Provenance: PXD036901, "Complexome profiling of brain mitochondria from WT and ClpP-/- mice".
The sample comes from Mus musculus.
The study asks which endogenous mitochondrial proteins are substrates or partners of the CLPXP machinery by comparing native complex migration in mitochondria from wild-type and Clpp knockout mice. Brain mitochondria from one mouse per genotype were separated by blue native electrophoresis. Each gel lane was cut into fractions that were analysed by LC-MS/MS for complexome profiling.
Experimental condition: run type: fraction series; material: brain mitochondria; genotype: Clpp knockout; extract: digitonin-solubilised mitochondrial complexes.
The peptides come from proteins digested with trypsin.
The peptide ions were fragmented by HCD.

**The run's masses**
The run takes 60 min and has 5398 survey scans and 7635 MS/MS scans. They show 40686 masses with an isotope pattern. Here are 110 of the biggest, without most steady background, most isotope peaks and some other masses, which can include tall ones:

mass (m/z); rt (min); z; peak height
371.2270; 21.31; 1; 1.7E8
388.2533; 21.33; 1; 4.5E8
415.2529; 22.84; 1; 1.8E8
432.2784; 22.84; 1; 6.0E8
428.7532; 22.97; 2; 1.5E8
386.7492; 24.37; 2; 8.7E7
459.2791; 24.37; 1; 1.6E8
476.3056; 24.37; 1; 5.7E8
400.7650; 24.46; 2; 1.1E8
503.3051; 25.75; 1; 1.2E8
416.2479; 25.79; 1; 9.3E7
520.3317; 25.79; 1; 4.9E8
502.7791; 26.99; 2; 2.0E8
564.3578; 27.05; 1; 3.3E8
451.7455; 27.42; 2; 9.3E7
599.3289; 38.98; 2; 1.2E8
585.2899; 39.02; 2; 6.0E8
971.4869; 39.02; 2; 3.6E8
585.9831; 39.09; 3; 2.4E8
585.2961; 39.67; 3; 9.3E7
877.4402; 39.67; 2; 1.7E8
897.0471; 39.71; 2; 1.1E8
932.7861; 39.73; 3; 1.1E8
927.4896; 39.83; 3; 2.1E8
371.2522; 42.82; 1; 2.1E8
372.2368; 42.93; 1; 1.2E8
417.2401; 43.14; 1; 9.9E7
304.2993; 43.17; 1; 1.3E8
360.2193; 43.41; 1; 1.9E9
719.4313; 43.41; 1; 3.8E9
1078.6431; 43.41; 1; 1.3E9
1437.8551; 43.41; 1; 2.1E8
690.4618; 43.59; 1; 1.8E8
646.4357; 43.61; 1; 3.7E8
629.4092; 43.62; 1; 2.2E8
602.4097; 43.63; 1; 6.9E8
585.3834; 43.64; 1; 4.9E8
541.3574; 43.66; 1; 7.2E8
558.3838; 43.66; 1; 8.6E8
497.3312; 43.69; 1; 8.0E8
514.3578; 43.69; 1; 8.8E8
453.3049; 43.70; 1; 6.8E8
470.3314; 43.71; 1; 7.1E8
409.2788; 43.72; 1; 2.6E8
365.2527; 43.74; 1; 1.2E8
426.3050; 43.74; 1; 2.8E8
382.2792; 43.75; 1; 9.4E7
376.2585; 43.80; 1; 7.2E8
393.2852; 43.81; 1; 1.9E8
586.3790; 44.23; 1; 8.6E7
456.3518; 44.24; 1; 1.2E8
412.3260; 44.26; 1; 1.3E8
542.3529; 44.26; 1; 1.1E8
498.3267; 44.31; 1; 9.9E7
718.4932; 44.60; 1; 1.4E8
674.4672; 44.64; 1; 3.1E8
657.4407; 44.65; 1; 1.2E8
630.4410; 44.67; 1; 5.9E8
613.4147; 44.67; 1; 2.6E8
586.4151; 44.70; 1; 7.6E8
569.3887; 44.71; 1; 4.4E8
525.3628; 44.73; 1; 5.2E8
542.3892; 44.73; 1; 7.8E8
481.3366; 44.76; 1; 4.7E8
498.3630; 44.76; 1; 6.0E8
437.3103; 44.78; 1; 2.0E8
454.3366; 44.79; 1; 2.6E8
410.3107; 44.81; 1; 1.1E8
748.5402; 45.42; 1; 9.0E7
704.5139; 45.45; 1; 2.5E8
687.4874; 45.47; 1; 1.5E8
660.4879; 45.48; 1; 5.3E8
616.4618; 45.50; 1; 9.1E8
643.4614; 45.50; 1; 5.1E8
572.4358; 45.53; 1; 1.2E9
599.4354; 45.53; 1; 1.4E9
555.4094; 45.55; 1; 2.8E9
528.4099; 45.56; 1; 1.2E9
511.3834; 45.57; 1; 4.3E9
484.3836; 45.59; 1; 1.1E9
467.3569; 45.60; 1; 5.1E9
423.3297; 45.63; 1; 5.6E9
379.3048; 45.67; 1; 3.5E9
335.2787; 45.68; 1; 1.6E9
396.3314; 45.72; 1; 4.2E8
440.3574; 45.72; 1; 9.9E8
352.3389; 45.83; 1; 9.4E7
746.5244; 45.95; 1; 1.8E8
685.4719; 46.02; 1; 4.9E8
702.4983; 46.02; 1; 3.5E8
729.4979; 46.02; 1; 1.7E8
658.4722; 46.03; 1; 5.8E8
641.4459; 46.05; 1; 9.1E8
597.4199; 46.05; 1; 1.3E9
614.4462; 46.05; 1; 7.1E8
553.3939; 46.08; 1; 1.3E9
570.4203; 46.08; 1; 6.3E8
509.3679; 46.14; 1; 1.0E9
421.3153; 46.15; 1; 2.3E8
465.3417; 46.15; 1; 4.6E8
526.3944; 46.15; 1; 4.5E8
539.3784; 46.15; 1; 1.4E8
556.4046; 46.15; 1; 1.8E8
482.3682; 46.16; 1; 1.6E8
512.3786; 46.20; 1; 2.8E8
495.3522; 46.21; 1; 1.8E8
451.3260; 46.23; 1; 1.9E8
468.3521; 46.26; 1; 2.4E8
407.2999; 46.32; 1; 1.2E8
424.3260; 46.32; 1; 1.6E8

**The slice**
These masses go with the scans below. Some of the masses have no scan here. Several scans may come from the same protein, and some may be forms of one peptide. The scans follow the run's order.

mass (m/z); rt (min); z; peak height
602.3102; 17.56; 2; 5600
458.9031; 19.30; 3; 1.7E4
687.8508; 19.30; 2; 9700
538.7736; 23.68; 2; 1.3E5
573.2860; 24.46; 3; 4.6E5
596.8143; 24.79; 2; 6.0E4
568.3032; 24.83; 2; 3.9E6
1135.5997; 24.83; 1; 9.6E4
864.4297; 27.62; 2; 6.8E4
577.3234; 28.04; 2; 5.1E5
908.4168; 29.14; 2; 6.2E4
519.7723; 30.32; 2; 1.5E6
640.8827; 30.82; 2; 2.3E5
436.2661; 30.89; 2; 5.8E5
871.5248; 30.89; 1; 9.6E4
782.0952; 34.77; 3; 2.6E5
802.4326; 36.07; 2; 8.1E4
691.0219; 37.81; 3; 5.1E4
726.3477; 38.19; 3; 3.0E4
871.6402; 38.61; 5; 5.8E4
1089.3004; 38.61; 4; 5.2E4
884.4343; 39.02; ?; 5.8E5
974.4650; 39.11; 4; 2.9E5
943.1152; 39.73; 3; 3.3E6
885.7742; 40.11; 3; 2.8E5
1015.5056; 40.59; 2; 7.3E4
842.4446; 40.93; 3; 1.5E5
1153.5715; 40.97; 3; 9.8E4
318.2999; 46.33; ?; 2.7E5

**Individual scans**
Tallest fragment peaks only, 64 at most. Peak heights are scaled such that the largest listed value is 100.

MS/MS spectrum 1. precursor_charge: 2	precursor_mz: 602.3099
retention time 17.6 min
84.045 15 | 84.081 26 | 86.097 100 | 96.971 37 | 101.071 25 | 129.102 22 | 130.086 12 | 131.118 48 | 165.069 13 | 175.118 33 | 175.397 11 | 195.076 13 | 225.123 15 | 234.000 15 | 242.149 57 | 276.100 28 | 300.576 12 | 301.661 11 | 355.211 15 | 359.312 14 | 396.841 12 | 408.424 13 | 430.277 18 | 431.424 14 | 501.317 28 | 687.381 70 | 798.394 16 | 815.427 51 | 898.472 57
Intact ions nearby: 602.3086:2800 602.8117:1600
Possible identities:
1) LQM(+15.99)QGEAALAR	tentative, 50%
2) LQM(+15.99)QGEAAIAR	tentative, 50%
The sequence fits with Ile and with Leu.
Explained peaks (first sequence): 86.10 (imm L/I), 687.38 (y7), 898.47 (y9-CH4SO), 242.15 (b2), 815.43 (y8), 175.12 (y1), 276.10 (int. QM(+15.99)), 501.32 (y5), 101.07 (imm Q), 430.28 (y4), 225.12 (b2-NH3), 84.05 (imm E-H2O)

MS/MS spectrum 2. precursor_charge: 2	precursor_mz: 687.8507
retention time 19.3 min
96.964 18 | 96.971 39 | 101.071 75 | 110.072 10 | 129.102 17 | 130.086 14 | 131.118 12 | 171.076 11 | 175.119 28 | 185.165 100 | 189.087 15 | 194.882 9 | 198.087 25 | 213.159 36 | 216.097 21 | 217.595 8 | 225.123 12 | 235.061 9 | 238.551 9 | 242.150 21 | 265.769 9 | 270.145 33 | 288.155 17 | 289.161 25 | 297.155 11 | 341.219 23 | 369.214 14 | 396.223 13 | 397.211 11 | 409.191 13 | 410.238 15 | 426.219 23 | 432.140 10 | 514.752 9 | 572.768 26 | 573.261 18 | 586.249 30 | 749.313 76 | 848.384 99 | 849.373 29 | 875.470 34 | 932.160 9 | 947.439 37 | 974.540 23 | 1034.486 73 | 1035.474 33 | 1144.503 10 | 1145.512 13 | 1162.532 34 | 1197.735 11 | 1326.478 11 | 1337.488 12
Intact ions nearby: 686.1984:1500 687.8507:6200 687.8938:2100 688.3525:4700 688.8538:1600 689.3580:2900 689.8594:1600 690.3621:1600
Possible identities:
1) VIQSVVYC(+57.02)HGGR	confident, 99%
Explained peaks: 185.17 (a2), 848.38 (y7), 749.31 (y6), 101.07 (imm Q), 1034.49 (y9), 947.44 (y8), 213.16 (b2), 1162.53 (y10), 586.25 (y5), 175.12 (y1), 572.77 (y10-H2O 2+), 289.16 (y3), 198.09 (int. QS-H2O), 426.22 (y4), 341.22 (b3), 242.15 (int. IQ), 216.10 (int. QS), 573.26 (y10-NH3 2+), 410.24 (b4-H2O), 409.19 (y4-NH3), 1145.51 (y10-NH3), 110.07 (imm H)

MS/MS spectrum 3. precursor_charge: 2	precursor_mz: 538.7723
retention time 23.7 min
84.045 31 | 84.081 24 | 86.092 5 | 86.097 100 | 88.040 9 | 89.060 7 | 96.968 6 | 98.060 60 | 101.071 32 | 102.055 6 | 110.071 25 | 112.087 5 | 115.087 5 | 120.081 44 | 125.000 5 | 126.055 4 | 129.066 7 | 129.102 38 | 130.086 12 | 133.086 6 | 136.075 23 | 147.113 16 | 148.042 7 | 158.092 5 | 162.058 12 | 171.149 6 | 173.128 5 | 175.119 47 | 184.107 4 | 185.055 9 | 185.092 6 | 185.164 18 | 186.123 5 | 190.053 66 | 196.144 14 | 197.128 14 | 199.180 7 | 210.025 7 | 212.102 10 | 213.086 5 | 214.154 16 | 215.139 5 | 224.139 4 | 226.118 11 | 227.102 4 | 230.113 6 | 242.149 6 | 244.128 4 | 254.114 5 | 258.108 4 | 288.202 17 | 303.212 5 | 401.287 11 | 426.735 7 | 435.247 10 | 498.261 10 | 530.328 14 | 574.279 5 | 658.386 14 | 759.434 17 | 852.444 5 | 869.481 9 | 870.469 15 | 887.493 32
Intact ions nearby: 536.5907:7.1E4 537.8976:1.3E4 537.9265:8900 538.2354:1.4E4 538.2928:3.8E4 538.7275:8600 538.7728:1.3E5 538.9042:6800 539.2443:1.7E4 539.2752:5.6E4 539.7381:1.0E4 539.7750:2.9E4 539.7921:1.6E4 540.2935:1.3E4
Possible identities:
1) (+42.01)-M(+15.99)QTQEILR	confident, 99%
Explained peaks: 86.10 (imm L/I), 190.05 (b1), 175.12 (y1), 101.07 (imm Q), 887.49 (y7), 84.05 (imm E-H2O), 288.20 (y2), 759.43 (y6), 870.47 (y7-NH3), 658.39 (y5), 530.33 (y4), 162.06 (a1), 401.29 (y3), 435.25 (y7-H2O 2+), 869.48 (y7-H2O), 102.06 (imm E), 158.09 (y1-NH3), 254.11 (b2-CH4SO), 112.09 (imm R-NH3)

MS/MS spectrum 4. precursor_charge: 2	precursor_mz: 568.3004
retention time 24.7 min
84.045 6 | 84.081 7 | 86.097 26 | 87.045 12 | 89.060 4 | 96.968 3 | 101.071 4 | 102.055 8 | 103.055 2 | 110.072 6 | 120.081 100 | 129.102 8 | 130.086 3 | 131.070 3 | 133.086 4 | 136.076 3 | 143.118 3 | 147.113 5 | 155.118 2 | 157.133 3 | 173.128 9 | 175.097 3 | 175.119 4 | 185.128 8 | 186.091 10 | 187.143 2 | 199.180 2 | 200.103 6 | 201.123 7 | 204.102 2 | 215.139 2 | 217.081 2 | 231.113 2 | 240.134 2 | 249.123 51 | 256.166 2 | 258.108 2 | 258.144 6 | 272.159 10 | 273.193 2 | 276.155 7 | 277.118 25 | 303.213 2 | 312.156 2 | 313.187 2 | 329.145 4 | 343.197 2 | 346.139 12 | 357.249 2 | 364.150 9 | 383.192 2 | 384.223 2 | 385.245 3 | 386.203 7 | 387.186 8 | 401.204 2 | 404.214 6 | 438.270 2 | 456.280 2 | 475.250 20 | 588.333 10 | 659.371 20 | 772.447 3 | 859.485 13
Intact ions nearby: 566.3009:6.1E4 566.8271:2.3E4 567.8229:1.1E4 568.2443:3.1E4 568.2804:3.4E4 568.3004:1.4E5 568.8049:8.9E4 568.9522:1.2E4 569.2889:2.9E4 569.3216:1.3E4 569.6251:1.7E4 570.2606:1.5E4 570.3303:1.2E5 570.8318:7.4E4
Possible identities:
1) FESIAIAQEK	fairly confident, 90%
Explained peaks: 120.08 (imm F), 249.12 (a2), 86.10 (imm L/I), 277.12 (b2), 659.37 (y6), 475.25 (y4), 859.49 (y8), 346.14 (b3-H2O), 272.16 (int. SIA), 588.33 (y5), 364.15 (b3), 173.13 (int. SI-CO), 185.13 (int. IA), 102.06 (imm E), 387.19 (y3-NH3), 129.10 (y1-H2O), 386.20 (y3-H2O), 276.16 (y2), 84.08 (imm K-NH3), 201.12 (int. SI), 84.05 (imm E-H2O), 258.14 (y2-H2O), 200.10 (int. AQ), 404.21 (y3), 147.11 (y1), 101.07 (imm Q), 329.15 (int. AQE), 157.13 (int. IA-CO), 130.09 (y1-NH3), 385.25 (int. SIAI), 258.11 (int. QE), 313.19 (int. IAQ), 401.20 (int. ESIA), 384.22 (int. AIAQ), 217.08 (int. ES), 256.17 (int. AIA)

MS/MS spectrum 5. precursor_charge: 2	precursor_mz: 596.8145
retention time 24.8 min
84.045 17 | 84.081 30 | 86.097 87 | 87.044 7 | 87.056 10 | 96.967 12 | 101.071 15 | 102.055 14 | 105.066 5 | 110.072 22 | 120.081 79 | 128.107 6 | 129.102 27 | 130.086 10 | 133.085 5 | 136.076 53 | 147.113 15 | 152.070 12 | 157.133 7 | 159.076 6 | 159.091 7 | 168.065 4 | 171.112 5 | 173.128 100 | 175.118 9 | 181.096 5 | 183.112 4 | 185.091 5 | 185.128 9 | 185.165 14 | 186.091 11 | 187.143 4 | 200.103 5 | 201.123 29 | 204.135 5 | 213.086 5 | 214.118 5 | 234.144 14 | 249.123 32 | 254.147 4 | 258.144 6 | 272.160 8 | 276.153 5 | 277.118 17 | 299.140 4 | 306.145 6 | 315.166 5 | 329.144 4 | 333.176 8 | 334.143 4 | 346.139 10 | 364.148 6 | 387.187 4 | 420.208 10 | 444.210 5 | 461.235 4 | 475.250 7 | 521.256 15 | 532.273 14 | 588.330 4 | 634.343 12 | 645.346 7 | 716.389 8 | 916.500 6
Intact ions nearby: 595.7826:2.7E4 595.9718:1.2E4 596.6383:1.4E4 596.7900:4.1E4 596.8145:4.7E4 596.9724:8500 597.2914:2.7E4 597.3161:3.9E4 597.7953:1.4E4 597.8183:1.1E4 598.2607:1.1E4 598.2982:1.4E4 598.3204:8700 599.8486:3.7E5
Relative to scan 4, this peptide measures about 57.03 Da heavier. Recurring here: that scan's b2, b3 and y1. Moved by the same mass: that scan's y2 to 333.18, y3 to 461.24, y4 to 532.27, y5 to 645.35, y6 to 716.39.
Possible identities:
1) FESIAIAQE(+57.02)K	leaning, 75%
Explained peaks: 86.10 (imm L/I), 120.08 (imm F), 249.12 (a2), 84.08 (imm K-NH3), 129.10 (y1-H2O), 84.05 (imm E-H2O), 277.12 (b2), 147.11 (y1), 101.07 (imm Q), 532.27 (y4), 102.06 (imm E), 346.14 (b3-H2O), 130.09 (y1-NH3), 716.39 (y6), 272.16 (int. SIA), 333.18 (y2), 645.35 (y5), 364.15 (b3), 916.50 (y8), 315.17 (y2-H2O), 444.21 (y3-NH3), 254.15 (int. SIA-H2O), 461.24 (y3)

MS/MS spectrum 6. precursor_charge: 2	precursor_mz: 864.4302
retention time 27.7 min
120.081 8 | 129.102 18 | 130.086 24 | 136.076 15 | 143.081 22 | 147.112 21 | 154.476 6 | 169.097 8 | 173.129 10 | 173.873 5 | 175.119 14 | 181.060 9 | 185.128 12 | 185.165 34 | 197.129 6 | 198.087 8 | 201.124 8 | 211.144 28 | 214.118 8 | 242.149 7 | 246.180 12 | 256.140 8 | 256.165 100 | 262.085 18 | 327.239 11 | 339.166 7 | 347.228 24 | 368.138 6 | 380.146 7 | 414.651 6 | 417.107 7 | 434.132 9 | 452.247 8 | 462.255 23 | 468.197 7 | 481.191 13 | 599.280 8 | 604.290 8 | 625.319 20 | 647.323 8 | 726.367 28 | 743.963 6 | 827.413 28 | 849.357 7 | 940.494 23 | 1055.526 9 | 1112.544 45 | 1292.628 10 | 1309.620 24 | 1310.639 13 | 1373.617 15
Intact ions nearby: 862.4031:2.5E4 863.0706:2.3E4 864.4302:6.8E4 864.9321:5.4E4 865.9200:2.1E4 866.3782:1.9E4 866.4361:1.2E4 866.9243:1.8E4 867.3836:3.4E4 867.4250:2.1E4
Possible identities:
1) AALVNM(+15.99)GDLTTYDTVK	confident, 99%
Explained peaks: 256.17 (b3), 1112.54 (y10), 827.41 (y7), 726.37 (y6), 130.09 (y1-NH3), 1309.62 (y12-CH4SO), 347.23 (y3), 940.49 (y8), 462.26 (y4), 143.08 (b2), 147.11 (y1), 625.32 (y5), 262.09 (int. NM(+15.99)), 129.10 (y1-H2O), 1373.62 (y12), 136.08 (imm Y), 481.19 (int. TTYD), 185.13 (int. AL), 246.18 (y2), 173.13 (int. TV-CO), 1055.53 (y9), 434.13 (int. NM(+15.99)GD), 201.12 (int. TV), 214.12 (int. VN), 599.28 (b6-NH3), 452.25 (b5-NH3), 380.15 (int. TYD)

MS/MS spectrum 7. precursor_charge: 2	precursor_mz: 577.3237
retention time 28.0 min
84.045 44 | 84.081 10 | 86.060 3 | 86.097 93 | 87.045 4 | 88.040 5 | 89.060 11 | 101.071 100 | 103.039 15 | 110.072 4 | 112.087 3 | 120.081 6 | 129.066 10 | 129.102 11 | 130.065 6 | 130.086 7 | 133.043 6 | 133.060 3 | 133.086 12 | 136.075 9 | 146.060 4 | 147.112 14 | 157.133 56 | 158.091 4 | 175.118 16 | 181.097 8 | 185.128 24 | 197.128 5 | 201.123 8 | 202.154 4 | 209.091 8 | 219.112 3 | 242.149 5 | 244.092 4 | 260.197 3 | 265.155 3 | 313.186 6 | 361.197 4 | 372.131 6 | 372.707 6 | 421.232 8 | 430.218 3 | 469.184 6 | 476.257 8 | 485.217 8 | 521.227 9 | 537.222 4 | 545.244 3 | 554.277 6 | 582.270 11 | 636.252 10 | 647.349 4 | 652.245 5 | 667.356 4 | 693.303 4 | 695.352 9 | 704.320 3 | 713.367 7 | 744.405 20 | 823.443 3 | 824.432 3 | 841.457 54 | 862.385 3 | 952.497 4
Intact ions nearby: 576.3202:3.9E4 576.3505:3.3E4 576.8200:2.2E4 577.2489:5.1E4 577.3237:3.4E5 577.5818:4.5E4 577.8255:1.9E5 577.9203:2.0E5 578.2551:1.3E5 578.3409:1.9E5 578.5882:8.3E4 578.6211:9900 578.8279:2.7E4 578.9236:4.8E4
Possible identities:
1) ALQPPC(+57.02)NLLK	confident, 99%
Explained peaks: 101.07 (imm Q), 86.10 (imm L/I), 157.13 (a2), 841.46 (y7), 84.05 (imm Q-NH3), 185.13 (b2), 744.41 (y6), 147.11 (y1), 129.10 (y1-H2O), 582.27 (int. PPC(+57.02)NL), 84.08 (imm K-NH3), 695.35 (int. PPC(+57.02)NLL), 485.22 (int. PC(+57.02)NL), 421.23 (y7 2+), 130.09 (y1-NH3), 372.13 (int. PC(+57.02)N), 133.04 (imm C(cam)), 372.71 (y6 2+), 469.18 (int. PPC(+57.02)N), 313.19 (b3), 242.15 (int. LQ), 952.50 (y8-NH3), 647.35 (y5), 260.20 (y2), 824.43 (y7-NH3)

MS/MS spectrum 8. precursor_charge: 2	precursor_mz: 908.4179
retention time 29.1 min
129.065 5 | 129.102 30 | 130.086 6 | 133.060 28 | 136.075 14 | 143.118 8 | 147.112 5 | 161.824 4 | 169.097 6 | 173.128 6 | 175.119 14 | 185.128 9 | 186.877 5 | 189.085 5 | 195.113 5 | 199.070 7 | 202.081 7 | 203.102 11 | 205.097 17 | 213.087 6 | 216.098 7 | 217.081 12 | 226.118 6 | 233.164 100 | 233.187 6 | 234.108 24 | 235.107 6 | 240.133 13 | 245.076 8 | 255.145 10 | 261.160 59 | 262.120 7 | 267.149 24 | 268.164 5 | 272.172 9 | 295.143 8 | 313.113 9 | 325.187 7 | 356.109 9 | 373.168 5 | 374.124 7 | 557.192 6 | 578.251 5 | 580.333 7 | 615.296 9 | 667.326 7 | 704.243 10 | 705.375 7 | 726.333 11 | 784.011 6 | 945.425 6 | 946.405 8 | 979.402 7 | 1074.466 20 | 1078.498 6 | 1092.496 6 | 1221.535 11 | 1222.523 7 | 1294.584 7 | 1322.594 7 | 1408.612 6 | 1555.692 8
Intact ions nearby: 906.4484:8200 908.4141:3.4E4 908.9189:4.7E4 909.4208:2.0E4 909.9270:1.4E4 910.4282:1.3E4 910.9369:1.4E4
Possible identities:
1) IFFGGSEEDEKLETTN	fairly confident, 90%
Explained peaks: 233.16 (a2), 261.16 (b2), 133.06 (y1), 234.11 (y2), 217.08 (y2-NH3), 1221.54 (b11-H2O), 1555.69 (y14), 262.12 (int. FGG), 705.38 (y6), 202.08 (int. GGS), 1294.58 (y11), 1222.52 (b11-NH3), 216.10 (y2-H2O), 1408.61 (y13), 1078.50 (y9)

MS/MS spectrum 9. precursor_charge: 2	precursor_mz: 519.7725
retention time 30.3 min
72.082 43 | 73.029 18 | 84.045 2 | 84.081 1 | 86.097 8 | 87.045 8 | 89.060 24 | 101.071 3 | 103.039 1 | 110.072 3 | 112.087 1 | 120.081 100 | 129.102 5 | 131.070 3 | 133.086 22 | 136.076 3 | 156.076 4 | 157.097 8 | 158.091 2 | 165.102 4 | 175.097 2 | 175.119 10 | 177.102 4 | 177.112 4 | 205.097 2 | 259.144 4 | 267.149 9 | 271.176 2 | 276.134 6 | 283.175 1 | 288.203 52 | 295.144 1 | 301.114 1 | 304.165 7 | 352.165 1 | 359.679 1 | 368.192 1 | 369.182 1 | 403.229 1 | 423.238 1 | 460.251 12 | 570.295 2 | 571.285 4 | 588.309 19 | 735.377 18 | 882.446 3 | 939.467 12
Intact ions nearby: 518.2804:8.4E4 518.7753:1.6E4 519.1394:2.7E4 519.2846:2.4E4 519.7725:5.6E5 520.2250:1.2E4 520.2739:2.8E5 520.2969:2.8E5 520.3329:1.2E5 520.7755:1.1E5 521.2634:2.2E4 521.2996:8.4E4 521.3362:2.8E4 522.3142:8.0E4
Possible identities:
1) VGFFQGDIR	confident, 99%
Explained peaks: 120.08 (imm F), 288.20 (y2), 72.08 (imm V), 588.31 (y5), 735.38 (y6), 460.25 (y4), 939.47 (y8), 175.12 (y1), 267.15 (int. FF-CO), 86.10 (imm L/I), 157.10 (b2), 304.17 (b3), 276.13 (int. FQ), 129.10 (a2), 571.29 (y5-NH3), 177.10 (int. GF-CO), 882.45 (y7), 101.07 (imm Q), 271.18 (y2-NH3), 570.30 (y5-H2O), 158.09 (y1-NH3), 84.05 (imm Q-NH3), 205.10 (int. GF), 368.19 (y6 2+), 295.14 (int. FF), 359.68 (y6-NH3 2+), 301.11 (int. QGD), 352.17 (int. GFF), 403.23 (y3), 112.09 (imm R-NH3)

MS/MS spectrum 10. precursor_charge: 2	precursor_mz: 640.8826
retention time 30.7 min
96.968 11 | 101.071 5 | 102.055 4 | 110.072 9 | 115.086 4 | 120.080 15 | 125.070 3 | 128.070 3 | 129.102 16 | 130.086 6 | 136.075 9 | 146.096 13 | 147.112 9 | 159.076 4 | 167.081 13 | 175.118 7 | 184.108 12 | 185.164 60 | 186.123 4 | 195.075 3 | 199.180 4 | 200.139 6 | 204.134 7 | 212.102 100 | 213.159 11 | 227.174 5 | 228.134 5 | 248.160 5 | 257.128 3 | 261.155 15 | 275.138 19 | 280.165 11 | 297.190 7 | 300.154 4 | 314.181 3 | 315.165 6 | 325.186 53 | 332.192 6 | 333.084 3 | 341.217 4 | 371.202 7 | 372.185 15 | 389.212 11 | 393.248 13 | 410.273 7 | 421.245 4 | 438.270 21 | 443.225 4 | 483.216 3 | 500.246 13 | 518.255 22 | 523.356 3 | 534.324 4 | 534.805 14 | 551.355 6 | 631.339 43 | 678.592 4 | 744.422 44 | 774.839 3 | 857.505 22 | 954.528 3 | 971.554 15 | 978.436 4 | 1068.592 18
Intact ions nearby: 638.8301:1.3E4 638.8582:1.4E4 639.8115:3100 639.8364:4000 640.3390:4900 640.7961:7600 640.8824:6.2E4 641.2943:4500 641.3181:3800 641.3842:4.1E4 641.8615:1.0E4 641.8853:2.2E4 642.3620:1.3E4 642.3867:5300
Possible identities:
1) IVPNILLE(+57.02)QGK	leaning, 70%
Explained peaks: 185.16 (a2), 325.19 (int. PNI), 744.42 (y6), 631.34 (y5), 857.51 (y7), 518.26 (y4), 438.27 (int. PNIL), 1068.59 (y9), 129.10 (y1-H2O), 971.55 (y8), 534.81 (y9 2+), 500.25 (y4-H2O), 213.16 (b2), 147.11 (y1), 204.13 (y2), 332.19 (y3), 315.17 (y3-NH3), 551.36 (int. PNILL), 130.09 (y1-NH3), 101.07 (imm Q), 186.12 (y2-H2O), 341.22 (int. NIL), 954.53 (y8-NH3), 314.18 (y3-H2O)

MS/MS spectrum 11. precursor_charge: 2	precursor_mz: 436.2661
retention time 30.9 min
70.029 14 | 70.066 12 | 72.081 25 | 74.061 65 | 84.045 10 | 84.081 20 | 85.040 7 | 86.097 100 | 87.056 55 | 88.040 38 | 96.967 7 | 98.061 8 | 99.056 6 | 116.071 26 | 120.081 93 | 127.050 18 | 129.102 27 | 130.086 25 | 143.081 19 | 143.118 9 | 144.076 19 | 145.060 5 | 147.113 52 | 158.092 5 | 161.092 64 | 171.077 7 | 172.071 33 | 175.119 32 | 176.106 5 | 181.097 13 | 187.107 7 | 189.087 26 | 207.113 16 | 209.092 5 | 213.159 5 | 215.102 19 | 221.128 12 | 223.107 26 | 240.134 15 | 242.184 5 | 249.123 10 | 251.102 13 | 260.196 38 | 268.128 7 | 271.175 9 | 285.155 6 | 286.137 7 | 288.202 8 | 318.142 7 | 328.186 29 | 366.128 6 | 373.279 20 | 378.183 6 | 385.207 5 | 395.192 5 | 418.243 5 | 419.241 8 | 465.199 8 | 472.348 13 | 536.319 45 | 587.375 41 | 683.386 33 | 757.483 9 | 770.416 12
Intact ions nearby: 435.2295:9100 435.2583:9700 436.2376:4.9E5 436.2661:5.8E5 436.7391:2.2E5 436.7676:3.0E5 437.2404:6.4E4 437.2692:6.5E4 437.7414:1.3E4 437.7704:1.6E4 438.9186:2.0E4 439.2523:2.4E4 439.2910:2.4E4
Possible identities:
1) NGLDVLLK	confident, 99%
Explained peaks: 86.10 (imm L/I), 87.06 (a1), 147.11 (y1), 587.38 (y5), 260.20 (y2), 88.04 (imm D), 172.07 (b2), 328.19 (int. LDV), 129.10 (y1-H2O), 130.09 (y1-NH3), 72.08 (imm V), 84.08 (imm K-NH3), 373.28 (y3), 144.08 (a2), 472.35 (y4), 757.48 (y7), 268.13 (b3-NH3), 286.14 (int. GLD), 285.16 (b3), 242.18 (y2-H2O), 385.21 (int. GLDV)

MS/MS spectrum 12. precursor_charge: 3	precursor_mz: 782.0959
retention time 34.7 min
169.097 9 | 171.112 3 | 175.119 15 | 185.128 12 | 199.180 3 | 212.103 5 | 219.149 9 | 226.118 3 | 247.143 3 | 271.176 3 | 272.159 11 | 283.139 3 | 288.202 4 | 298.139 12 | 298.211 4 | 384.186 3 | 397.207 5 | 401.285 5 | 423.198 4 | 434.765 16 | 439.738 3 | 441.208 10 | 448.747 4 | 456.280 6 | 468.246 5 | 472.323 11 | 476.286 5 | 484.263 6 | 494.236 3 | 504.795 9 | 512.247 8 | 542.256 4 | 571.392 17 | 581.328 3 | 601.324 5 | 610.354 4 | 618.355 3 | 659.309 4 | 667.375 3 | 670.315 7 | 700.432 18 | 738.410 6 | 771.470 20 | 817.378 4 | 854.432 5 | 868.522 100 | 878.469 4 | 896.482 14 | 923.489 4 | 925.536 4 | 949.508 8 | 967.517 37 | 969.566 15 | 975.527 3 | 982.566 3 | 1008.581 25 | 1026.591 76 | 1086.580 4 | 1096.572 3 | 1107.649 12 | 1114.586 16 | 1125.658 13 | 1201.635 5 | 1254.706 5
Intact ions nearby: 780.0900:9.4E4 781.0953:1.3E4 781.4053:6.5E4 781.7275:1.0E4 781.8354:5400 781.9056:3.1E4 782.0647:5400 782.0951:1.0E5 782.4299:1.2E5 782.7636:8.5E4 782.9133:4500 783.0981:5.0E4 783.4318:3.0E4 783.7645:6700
Possible identities: unidentified

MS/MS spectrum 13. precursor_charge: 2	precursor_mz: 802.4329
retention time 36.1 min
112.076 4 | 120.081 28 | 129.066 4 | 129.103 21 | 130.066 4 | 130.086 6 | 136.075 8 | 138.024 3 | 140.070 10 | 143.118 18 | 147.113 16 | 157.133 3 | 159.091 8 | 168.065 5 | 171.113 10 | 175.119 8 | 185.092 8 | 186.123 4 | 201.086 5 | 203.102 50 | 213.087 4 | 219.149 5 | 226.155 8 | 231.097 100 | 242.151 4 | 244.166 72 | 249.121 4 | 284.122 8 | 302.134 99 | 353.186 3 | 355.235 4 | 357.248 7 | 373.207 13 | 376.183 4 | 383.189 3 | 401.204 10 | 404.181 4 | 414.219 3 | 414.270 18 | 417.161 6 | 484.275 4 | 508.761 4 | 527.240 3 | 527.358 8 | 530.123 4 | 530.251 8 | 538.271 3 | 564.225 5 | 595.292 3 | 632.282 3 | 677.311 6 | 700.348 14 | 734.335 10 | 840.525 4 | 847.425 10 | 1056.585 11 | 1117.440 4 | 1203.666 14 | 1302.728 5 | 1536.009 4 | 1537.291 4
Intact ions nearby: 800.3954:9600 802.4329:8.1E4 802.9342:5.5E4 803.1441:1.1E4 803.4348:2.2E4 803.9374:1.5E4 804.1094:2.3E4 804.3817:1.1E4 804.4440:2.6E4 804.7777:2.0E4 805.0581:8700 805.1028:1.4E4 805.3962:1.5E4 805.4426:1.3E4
Possible identities:
1) TEAVFSEEALIGIPK	confident, 99%
Explained peaks: 231.10 (b2), 302.13 (b3), 244.17 (y2), 203.10 (a2), 120.08 (imm F), 129.10 (y1-H2O), 414.27 (y4), 143.12 (int. AV-CO), 147.11 (y1), 1203.67 (y11), 373.21 (a4), 1056.59 (y10), 401.20 (b4), 171.11 (int. AV), 530.25 (b5-H2O), 284.12 (b3-H2O), 527.36 (y5), 226.16 (y2-H2O), 357.25 (y3), 130.09 (y1-NH3), 417.16 (int. SEEA), 1302.73 (y12), 201.09 (int. EA), 213.09 (b2-H2O), 840.53 (y8), 355.24 (int. ALIG), 383.19 (b4-H2O)

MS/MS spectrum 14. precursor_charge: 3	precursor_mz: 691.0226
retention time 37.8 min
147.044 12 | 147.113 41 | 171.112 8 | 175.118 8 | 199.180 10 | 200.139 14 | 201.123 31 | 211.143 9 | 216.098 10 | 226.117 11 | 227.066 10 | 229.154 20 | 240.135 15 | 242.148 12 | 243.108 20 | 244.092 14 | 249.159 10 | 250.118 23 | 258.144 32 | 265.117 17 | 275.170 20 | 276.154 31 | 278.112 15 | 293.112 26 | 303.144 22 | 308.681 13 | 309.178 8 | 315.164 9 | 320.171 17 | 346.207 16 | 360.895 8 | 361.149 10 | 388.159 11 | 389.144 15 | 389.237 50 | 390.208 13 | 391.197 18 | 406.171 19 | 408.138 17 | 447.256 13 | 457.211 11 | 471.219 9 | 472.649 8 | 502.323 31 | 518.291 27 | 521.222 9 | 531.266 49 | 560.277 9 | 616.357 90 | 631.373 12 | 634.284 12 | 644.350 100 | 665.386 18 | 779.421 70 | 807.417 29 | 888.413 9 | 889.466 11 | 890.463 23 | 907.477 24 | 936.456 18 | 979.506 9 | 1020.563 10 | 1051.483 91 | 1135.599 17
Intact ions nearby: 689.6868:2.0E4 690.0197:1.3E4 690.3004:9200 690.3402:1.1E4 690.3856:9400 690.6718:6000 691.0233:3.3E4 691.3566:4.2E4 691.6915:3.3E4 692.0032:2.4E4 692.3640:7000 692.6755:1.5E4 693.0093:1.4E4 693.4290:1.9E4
Possible identities:
1) YRGPGIYEDLQNYILEK	confident, 99%
Explained peaks: 644.35 (b6), 1051.48 (b9), 616.36 (a6), 779.42 (y6), 389.24 (y3), 531.27 (b5), 147.11 (y1), 258.14 (y2-H2O), 276.15 (y2), 502.32 (y4), 807.42 (b7), 293.11 (int. YE), 907.48 (y7), 250.12 (int. NY-CO), 890.46 (y7-NH3), 303.14 (b2-NH3), 243.11 (int. QN), 406.17 (int. QNY), 665.39 (y5), 936.46 (b8), 391.20 (int. NYI), 265.12 (int. YE-CO), 320.17 (b2), 408.14 (int. YED), 1135.60 (y9), 278.11 (int. NY), 242.15 (int. LQ), 889.47 (y7-H2O), 1020.56 (y8), 471.22 (int. DLQN), 521.22 (int. IYED), 171.11 (int. GI)

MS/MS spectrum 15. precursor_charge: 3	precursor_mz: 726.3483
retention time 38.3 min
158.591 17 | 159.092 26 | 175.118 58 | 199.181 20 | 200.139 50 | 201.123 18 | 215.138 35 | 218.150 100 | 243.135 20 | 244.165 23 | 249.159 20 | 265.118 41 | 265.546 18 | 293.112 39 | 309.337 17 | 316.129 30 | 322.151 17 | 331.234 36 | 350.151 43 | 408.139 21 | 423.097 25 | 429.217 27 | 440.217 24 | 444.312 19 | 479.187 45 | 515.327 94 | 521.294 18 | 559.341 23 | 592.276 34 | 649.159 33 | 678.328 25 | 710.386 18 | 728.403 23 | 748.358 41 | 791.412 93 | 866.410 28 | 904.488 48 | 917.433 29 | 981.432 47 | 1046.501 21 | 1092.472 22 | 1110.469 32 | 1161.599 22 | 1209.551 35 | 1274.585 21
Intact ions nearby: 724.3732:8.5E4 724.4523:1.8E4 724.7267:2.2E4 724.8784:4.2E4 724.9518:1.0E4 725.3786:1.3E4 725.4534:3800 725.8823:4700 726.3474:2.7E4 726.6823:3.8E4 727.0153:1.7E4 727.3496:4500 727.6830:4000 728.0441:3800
Possible identities:
1) AKYWELIYEDC(+57.02)M(+15.99)DLIAK	confident, 99%
Explained peaks: 218.15 (y2), 791.41 (b6), 200.14 (b2), 904.49 (b7), 981.43 (y8), 331.23 (y3), 1209.55 (y10-CH4SO), 592.28 (int. YWEL), 1110.47 (y9), 917.43 (y8-CH4SO), 866.41 (y7), 159.09 (imm W), 678.33 (b5), 423.10 (int. DC(+57.02)M(+15.99)), 559.34 (y5), 1092.47 (y9-H2O), 408.14 (int. YED), 444.31 (y4), 201.12 (y2-NH3)

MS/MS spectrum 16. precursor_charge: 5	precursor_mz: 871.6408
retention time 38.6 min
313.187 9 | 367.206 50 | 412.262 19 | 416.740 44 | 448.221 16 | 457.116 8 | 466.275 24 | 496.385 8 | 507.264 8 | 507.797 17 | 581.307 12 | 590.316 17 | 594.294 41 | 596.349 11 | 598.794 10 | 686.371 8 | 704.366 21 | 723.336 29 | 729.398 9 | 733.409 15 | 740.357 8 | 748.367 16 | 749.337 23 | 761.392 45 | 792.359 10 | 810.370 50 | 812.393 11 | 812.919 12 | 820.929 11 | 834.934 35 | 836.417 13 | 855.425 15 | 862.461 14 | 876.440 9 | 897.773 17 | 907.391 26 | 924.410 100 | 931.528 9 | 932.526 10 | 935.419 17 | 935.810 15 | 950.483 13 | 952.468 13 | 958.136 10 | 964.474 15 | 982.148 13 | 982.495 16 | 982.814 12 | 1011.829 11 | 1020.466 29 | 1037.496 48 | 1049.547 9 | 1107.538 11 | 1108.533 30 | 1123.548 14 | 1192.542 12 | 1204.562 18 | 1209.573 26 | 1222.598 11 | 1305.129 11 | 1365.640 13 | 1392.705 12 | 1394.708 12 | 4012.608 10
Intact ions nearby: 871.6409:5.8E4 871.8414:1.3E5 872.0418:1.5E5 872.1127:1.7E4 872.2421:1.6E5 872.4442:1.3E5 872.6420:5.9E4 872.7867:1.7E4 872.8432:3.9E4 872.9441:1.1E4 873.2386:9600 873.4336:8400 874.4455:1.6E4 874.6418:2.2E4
Possible identities:
1) RAALPSHVVTM(+15.99)LDNFPTNLHPM(+15.99)SQLSAAITALNSESNFAR	fairly confident, 90%
Explained peaks: 924.41 (y8), 367.21 (b7 2+), 810.37 (y7), 1037.50 (y9), 761.39 (b14 2+), 416.74 (b8 2+), 594.29 (y5), 834.93 (b15 2+), 1108.53 (y10), 723.34 (y6), 1020.47 (y9-NH3), 1209.57 (y11), 907.39 (y8-NH3), 466.28 (b9 2+), 704.37 (b13 2+), 412.26 (b4), 507.80 (b10-H2O 2+), 590.32 (b11 2+), 733.41 (b7), 1192.54 (y11-NH3), 581.31 (b11-H2O 2+), 596.35 (b6), 792.36 (y7-H2O), 507.26 (y4)
Likely co-fragmented peptide: LHGGTPANFLDVGGGATVQQVTEAFK [z=3] - 748.37 (b8), 950.48 (y8), 1123.55 (b11), 1392.71 (y14)

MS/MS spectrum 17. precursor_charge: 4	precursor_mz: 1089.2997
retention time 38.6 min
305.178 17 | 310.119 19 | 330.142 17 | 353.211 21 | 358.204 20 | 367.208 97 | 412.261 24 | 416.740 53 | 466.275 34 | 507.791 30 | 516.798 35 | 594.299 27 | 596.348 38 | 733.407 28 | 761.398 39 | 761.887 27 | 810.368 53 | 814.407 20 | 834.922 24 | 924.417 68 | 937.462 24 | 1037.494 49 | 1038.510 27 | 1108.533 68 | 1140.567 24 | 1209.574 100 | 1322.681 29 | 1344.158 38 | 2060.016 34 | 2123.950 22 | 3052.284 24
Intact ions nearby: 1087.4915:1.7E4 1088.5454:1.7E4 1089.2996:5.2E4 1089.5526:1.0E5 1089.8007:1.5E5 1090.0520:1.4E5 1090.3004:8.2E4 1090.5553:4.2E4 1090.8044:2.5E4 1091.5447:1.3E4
The same neutral mass as scan 16, in a different charge state and at about the same time. Recurring here: scan 16's b14 2+, b15 2+, y5, y7, y8, y9, y10 and y11.
Possible identities:
1) RAALPSHVVTM(+15.99)LDNFPTNLHPM(+15.99)SQLSAAITALNSESNFAR	fairly confident, 90%
Explained peaks: 1209.57 (y11), 367.21 (b7 2+), 1108.53 (y10), 924.42 (y8), 810.37 (y7), 416.74 (b8 2+), 1037.49 (y9), 761.40 (b14 2+), 596.35 (b6), 516.80 (b10 2+), 466.28 (b9 2+), 507.79 (b10-H2O 2+), 1322.68 (y12), 733.41 (b7), 594.30 (y5), 834.92 (b15 2+), 412.26 (b4), 358.20 (b7-H2O 2+)

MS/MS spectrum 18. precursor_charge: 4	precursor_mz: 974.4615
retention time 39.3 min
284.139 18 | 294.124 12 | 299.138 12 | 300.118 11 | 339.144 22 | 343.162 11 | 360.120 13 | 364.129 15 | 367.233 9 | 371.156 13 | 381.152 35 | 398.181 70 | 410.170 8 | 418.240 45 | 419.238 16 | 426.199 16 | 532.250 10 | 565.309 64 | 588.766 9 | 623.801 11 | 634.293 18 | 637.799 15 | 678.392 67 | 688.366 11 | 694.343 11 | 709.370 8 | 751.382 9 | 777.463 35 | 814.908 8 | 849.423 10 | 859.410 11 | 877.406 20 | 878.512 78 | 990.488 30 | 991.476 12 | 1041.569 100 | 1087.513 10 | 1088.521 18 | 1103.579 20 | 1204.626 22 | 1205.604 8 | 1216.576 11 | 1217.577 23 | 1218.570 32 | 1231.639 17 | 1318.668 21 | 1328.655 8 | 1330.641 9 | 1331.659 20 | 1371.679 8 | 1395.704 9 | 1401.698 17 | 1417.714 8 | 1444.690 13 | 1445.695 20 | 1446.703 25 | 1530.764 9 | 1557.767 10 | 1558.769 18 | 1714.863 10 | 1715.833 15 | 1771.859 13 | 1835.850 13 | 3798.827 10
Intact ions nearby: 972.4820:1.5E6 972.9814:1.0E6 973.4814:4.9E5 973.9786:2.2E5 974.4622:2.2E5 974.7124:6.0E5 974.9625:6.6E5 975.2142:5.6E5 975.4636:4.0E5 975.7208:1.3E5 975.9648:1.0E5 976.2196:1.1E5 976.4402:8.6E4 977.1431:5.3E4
Possible identities:
1) NPWPNVDAHSGVLLQYYGM(+15.99)REMNYYTVLFGVSR via the M+2 peak	tentative, 40%
2) NPWPNVDAHSGVLLQYYGMREM(+15.99)NYYTVLFGVSR via the M+2 peak	doubtful, 35%
3) NPWPNVDAHSGVLLQYYGM(+15.99)REMN(+0.98)YYTVLFGVSR via the M+1 peak	doubtful, 5%
4) NPWPNVDAHSGVLLQ(+0.98)YYGM(+15.99)REMNYYTVLFGVSR via the M+1 peak	doubtful, 5%
Explained peaks (first sequence): 1041.57 (y9), 878.51 (y8), 398.18 (b3), 678.39 (y6), 565.31 (y5), 418.24 (y4), 777.46 (y7), 381.15 (b3-NH3), 1204.63 (y10), 1318.67 (y11), 284.14 (int. PW), 634.29 (int. PNVDAH), 426.20 (int. PNVD), 637.80 (b12 2+), 859.41 (y14-NH3 2+), 694.34 (b13 2+), 814.91 (b15 2+)

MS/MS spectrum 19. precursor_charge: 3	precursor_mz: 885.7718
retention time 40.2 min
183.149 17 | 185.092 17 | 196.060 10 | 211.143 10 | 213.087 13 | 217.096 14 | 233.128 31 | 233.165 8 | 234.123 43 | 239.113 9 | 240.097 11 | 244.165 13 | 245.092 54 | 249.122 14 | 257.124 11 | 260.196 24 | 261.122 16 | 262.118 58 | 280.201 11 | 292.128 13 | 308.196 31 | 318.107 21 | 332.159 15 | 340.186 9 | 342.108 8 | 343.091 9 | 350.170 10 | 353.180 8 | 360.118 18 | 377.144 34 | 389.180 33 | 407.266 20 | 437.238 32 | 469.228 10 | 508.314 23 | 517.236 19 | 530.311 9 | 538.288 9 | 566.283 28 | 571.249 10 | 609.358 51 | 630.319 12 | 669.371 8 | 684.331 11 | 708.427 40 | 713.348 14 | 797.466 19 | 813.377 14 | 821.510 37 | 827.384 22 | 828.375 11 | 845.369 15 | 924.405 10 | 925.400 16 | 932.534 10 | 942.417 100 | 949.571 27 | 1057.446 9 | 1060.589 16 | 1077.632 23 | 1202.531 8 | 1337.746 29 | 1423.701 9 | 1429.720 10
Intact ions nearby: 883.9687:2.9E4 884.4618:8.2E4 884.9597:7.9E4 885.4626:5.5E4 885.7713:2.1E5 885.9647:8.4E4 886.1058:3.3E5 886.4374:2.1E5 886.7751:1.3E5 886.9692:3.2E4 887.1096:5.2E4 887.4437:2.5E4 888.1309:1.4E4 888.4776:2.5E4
Possible identities:
1) NFDPPIEEFNDPYQQLVTTFIK	confident, 99%
Explained peaks: 942.42 (b8), 262.12 (b2), 245.09 (b2-NH3), 609.36 (y5), 234.12 (a2), 708.43 (y6), 821.51 (y7), 377.14 (b3), 389.18 (int. PYQ), 437.24 (int. PPIE), 233.13 (int. PY-CO), 308.20 (int. PPI), 1337.75 (y11), 566.28 (int. PPIEE), 949.57 (y8), 260.20 (y2), 1077.63 (y9), 508.31 (y4), 407.27 (y3), 517.24 (int. PYQQ), 360.12 (b3-NH3), 183.15 (int. PI-CO), 185.09 (int. DP-CO), 925.40 (b8-NH3), 261.12 (int. PY), 332.16 (int. TTF-H2O), 813.38 (b7), 713.35 (int. PPIEEF), 249.12 (int. TF), 213.09 (int. DP), 292.13 (int. YQ), 630.32 (int. PYQQL), 257.12 (int. QQ), 684.33 (b6), 350.17 (int. TTF), 211.14 (int. PI), 924.41 (b8-H2O), 469.23 (int. PIEE), 932.53 (y8-NH3), 571.25 (b5), 530.31 (y9-H2O 2+), 340.19 (int. PIE), 669.37 (y11 2+)

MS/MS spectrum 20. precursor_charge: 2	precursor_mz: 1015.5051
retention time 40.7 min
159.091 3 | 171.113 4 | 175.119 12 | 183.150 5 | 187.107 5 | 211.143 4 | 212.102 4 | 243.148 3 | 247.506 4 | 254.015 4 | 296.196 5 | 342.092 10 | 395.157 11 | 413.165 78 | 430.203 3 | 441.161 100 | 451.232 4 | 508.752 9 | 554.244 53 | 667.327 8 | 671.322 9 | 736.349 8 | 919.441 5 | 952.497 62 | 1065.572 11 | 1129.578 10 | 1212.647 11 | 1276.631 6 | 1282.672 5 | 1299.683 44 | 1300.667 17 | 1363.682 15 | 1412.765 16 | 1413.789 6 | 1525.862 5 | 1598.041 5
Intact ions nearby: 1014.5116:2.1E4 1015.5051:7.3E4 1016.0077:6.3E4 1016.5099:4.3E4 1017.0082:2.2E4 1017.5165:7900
Possible identities:
1) (-17.03)-QDDVLISFLPLAHM(+15.99)FER	confident, 99%
Explained peaks: 441.16 (b4), 413.17 (a4), 952.50 (y8-CH4SO), 554.24 (b5), 1299.68 (y11-CH4SO), 1412.77 (y12-CH4SO), 1363.68 (y11), 175.12 (y1), 1212.65 (y10-CH4SO), 1129.58 (y9), 342.09 (b3), 508.75 (y8 2+), 671.32 (y5-CH4SO), 667.33 (b6), 736.35 (b7-H2O), 919.44 (y7), 183.15 (int. LP-CO), 211.14 (int. LP), 451.23 (y3)

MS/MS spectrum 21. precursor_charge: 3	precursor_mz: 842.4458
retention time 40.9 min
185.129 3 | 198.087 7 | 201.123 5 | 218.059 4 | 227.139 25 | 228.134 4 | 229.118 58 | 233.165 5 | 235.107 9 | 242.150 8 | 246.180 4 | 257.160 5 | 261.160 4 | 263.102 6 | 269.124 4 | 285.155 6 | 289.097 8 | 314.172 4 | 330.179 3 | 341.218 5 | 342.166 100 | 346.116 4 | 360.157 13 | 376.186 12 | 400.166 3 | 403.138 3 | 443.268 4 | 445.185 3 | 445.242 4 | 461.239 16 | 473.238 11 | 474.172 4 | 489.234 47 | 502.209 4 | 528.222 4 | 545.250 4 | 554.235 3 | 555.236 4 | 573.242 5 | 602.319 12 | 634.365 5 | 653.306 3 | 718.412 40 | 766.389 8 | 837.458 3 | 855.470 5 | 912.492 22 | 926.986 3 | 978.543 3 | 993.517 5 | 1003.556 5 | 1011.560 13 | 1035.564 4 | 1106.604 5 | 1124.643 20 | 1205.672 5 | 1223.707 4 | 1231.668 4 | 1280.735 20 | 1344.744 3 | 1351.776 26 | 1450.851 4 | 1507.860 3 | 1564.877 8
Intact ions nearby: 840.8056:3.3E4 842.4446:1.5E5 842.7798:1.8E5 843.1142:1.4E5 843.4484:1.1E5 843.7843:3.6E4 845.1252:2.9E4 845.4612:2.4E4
Possible identities:
1) (+42.01)-ALDFLAGC(+57.02)AGGVAGVIVGHPFDIVK	confident, 99%
Explained peaks: 342.17 (b3), 229.12 (int. LD), 489.23 (b4), 718.41 (y6), 1351.78 (y13), 227.14 (b2), 912.49 (y8), 1124.64 (y10), 1280.74 (y12), 461.24 (a4), 1011.56 (y9), 360.16 (int. PFD), 376.19 (int. LDF), 602.32 (b5), 473.24 (int. PFDI), 235.11 (int. DF-CO), 289.10 (int. AGC(+57.02)), 1564.88 (y16), 242.15 (int. LAG), 285.16 (int. AGGV), 263.10 (int. DF), 233.17 (int. FL-CO), 855.47 (y7), 201.12 (int. LD-CO), 341.22 (int. AGVI), 261.16 (int. FL), 314.17 (a3), 1223.71 (y11), 346.12 (int. GC(+57.02)AG), 228.13 (int. GVA), 246.18 (y2), 218.06 (int. GC(+57.02)), 1450.85 (y14), 1507.86 (y15), 837.46 (y7-H2O), 185.13 (int. LA), 926.99 (y19 2+)

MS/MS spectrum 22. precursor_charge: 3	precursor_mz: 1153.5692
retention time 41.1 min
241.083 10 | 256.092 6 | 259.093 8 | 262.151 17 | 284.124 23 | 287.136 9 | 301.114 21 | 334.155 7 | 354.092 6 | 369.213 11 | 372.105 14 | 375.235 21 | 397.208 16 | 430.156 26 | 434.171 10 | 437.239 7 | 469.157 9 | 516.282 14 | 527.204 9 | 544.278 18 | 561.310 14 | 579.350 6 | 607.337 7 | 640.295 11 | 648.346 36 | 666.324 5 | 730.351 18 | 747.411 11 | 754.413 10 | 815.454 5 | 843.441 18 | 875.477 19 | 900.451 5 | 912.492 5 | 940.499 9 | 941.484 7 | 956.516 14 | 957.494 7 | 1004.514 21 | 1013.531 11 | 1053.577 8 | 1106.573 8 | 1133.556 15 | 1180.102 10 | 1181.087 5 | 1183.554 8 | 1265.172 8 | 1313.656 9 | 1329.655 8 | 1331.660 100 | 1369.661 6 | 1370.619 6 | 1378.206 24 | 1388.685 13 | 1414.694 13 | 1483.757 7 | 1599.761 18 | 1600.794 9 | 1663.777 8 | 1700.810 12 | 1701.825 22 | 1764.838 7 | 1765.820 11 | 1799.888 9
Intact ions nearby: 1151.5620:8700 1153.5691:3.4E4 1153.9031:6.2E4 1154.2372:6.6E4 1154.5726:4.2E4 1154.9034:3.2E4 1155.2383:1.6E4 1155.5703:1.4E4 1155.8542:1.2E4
Possible identities:
1) (+57.02)-GGEEPLPEGLFWLLVTGQM(+15.99)PTEEQVSWLSR	leaning, 65%
2) GGE(+57.02)EPLPEGLFWLLVTGQM(+15.99)PTEEQVSWLSR	doubtful, 5%
Same sequence; the site is what is uncertain.
Explained peaks (first sequence): 1331.66 (y11), 648.35 (y5), 430.16 (b4), 284.12 (int. PEG), 375.24 (y3), 1004.51 (y8), 301.11 (b3), 875.48 (y7), 730.35 (int. PEGLFW), 544.28 (int. PEGLF), 262.15 (y2), 397.21 (int. LPEG), 1133.56 (y9), 561.31 (y4), 1414.69 (y12-CH4SO), 640.30 (b6), 747.41 (y6), 434.17 (int. TGQM(+15.99)), 241.08 (int. EE-H2O), 1799.89 (y16-CH4SO), 287.14 (int. TGQ), 1313.66 (y11-H2O), 527.20 (b5), 1663.78 (y14), 259.09 (int. EE), 1183.55 (b11), 437.24 (int. EPLP), 334.16 (int. FW), 1764.84 (y15), 1369.66 (b12), 666.32 (y11 2+)

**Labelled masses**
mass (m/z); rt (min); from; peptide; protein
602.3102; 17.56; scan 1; LQM(+15.99)QGEAALAR (I or L uncertain); Slc25a27
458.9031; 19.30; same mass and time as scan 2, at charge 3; VIQSVVYC(+57.02)HGGR; Acsl6
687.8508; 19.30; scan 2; VIQSVVYC(+57.02)HGGR; Acsl6
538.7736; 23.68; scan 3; (+42.01)-M(+15.99)QTQEILR; Acsl6
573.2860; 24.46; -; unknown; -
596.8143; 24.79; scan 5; FESIAIAQE(+57.02)K (uncertain); Tmem65, if the peptide is right
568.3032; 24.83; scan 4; FESIAIAQEK; Tmem65
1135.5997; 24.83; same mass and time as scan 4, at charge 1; FESIAIAQEK; Tmem65
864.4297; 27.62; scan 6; AALVNM(+15.99)GDLTTYDTVK; Slc25a27
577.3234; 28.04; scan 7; ALQPPC(+57.02)NLLK; Acsl6
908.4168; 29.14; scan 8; IFFGGSEEDEKLETTN; Tmem65
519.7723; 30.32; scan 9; VGFFQGDIR; Acsl6
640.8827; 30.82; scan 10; IVPNILLE(+57.02)QGK (uncertain); Cs, if the peptide is right
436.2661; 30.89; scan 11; NGLDVLLK; Slc25a11
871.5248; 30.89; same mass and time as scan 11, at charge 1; NGLDVLLK; Slc25a11
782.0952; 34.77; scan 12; unknown; -
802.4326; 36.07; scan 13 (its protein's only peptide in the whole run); TEAVFSEEALIGIPK; Mecr (rests on one peptide)
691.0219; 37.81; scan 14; YRGPGIYEDLQNYILEK; Tmx4
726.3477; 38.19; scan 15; AKYWELIYEDC(+57.02)M(+15.99)DLIAK; Cs
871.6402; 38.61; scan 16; RAALPSHVVTM(+15.99)LDNFPTNLHPM(+15.99)SQLSAAITALNSESNFAR; Cs
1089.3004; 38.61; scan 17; RAALPSHVVTM(+15.99)LDNFPTNLHPM(+15.99)SQLSAAITALNSESNFAR; Cs
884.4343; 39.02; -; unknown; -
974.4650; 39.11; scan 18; NPWPNVDAHSGVLLQYYGM(+15.99)REMNYYTVLFGVSR via the M+2 peak (modification uncertain); a variant or close relative of Cs
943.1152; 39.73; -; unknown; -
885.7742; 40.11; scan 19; NFDPPIEEFNDPYQQLVTTFIK; Pcyox1
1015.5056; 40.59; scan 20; (-17.03)-QDDVLISFLPLAHM(+15.99)FER; Acsl6
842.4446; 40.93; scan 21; (+42.01)-ALDFLAGC(+57.02)AGGVAGVIVGHPFDIVK; Slc25a29
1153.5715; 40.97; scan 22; (+57.02)-GGEEPLPEGLFWLLVTGQM(+15.99)PTEEQVSWLSR (uncertain); Cs, if the peptide is right
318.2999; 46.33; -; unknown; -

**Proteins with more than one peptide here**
- Scans 1 and 6: 2 peptides of Mitochondrial uncoupling protein 4 (Slc25a27, Q9D6D0). These scans cover residues 46-56 and 199-214 of its 322 residues.
- Scans 2, 3, 7, 9 and 20: 5 peptides of Long-chain-fatty-acid--CoA ligase 6 (Acsl6, Q91WC3). These scans cover residues 1-8, 50-59 and 312-349 of its 697 residues.
- Scans 4 and 8: 2 peptides of Transmembrane protein 65 (Tmem65, Q4VAE3). These scans cover residues 88-97 and 219-234 of its 234 residues. Scan 5 may belong here too.
- Scans 15, 16, 17 and 18: 3 peptides of Citrate synthase, mitochondrial (Cs, Q9CZU6) or of its close relatives. Scans 10 and 22 may belong here too.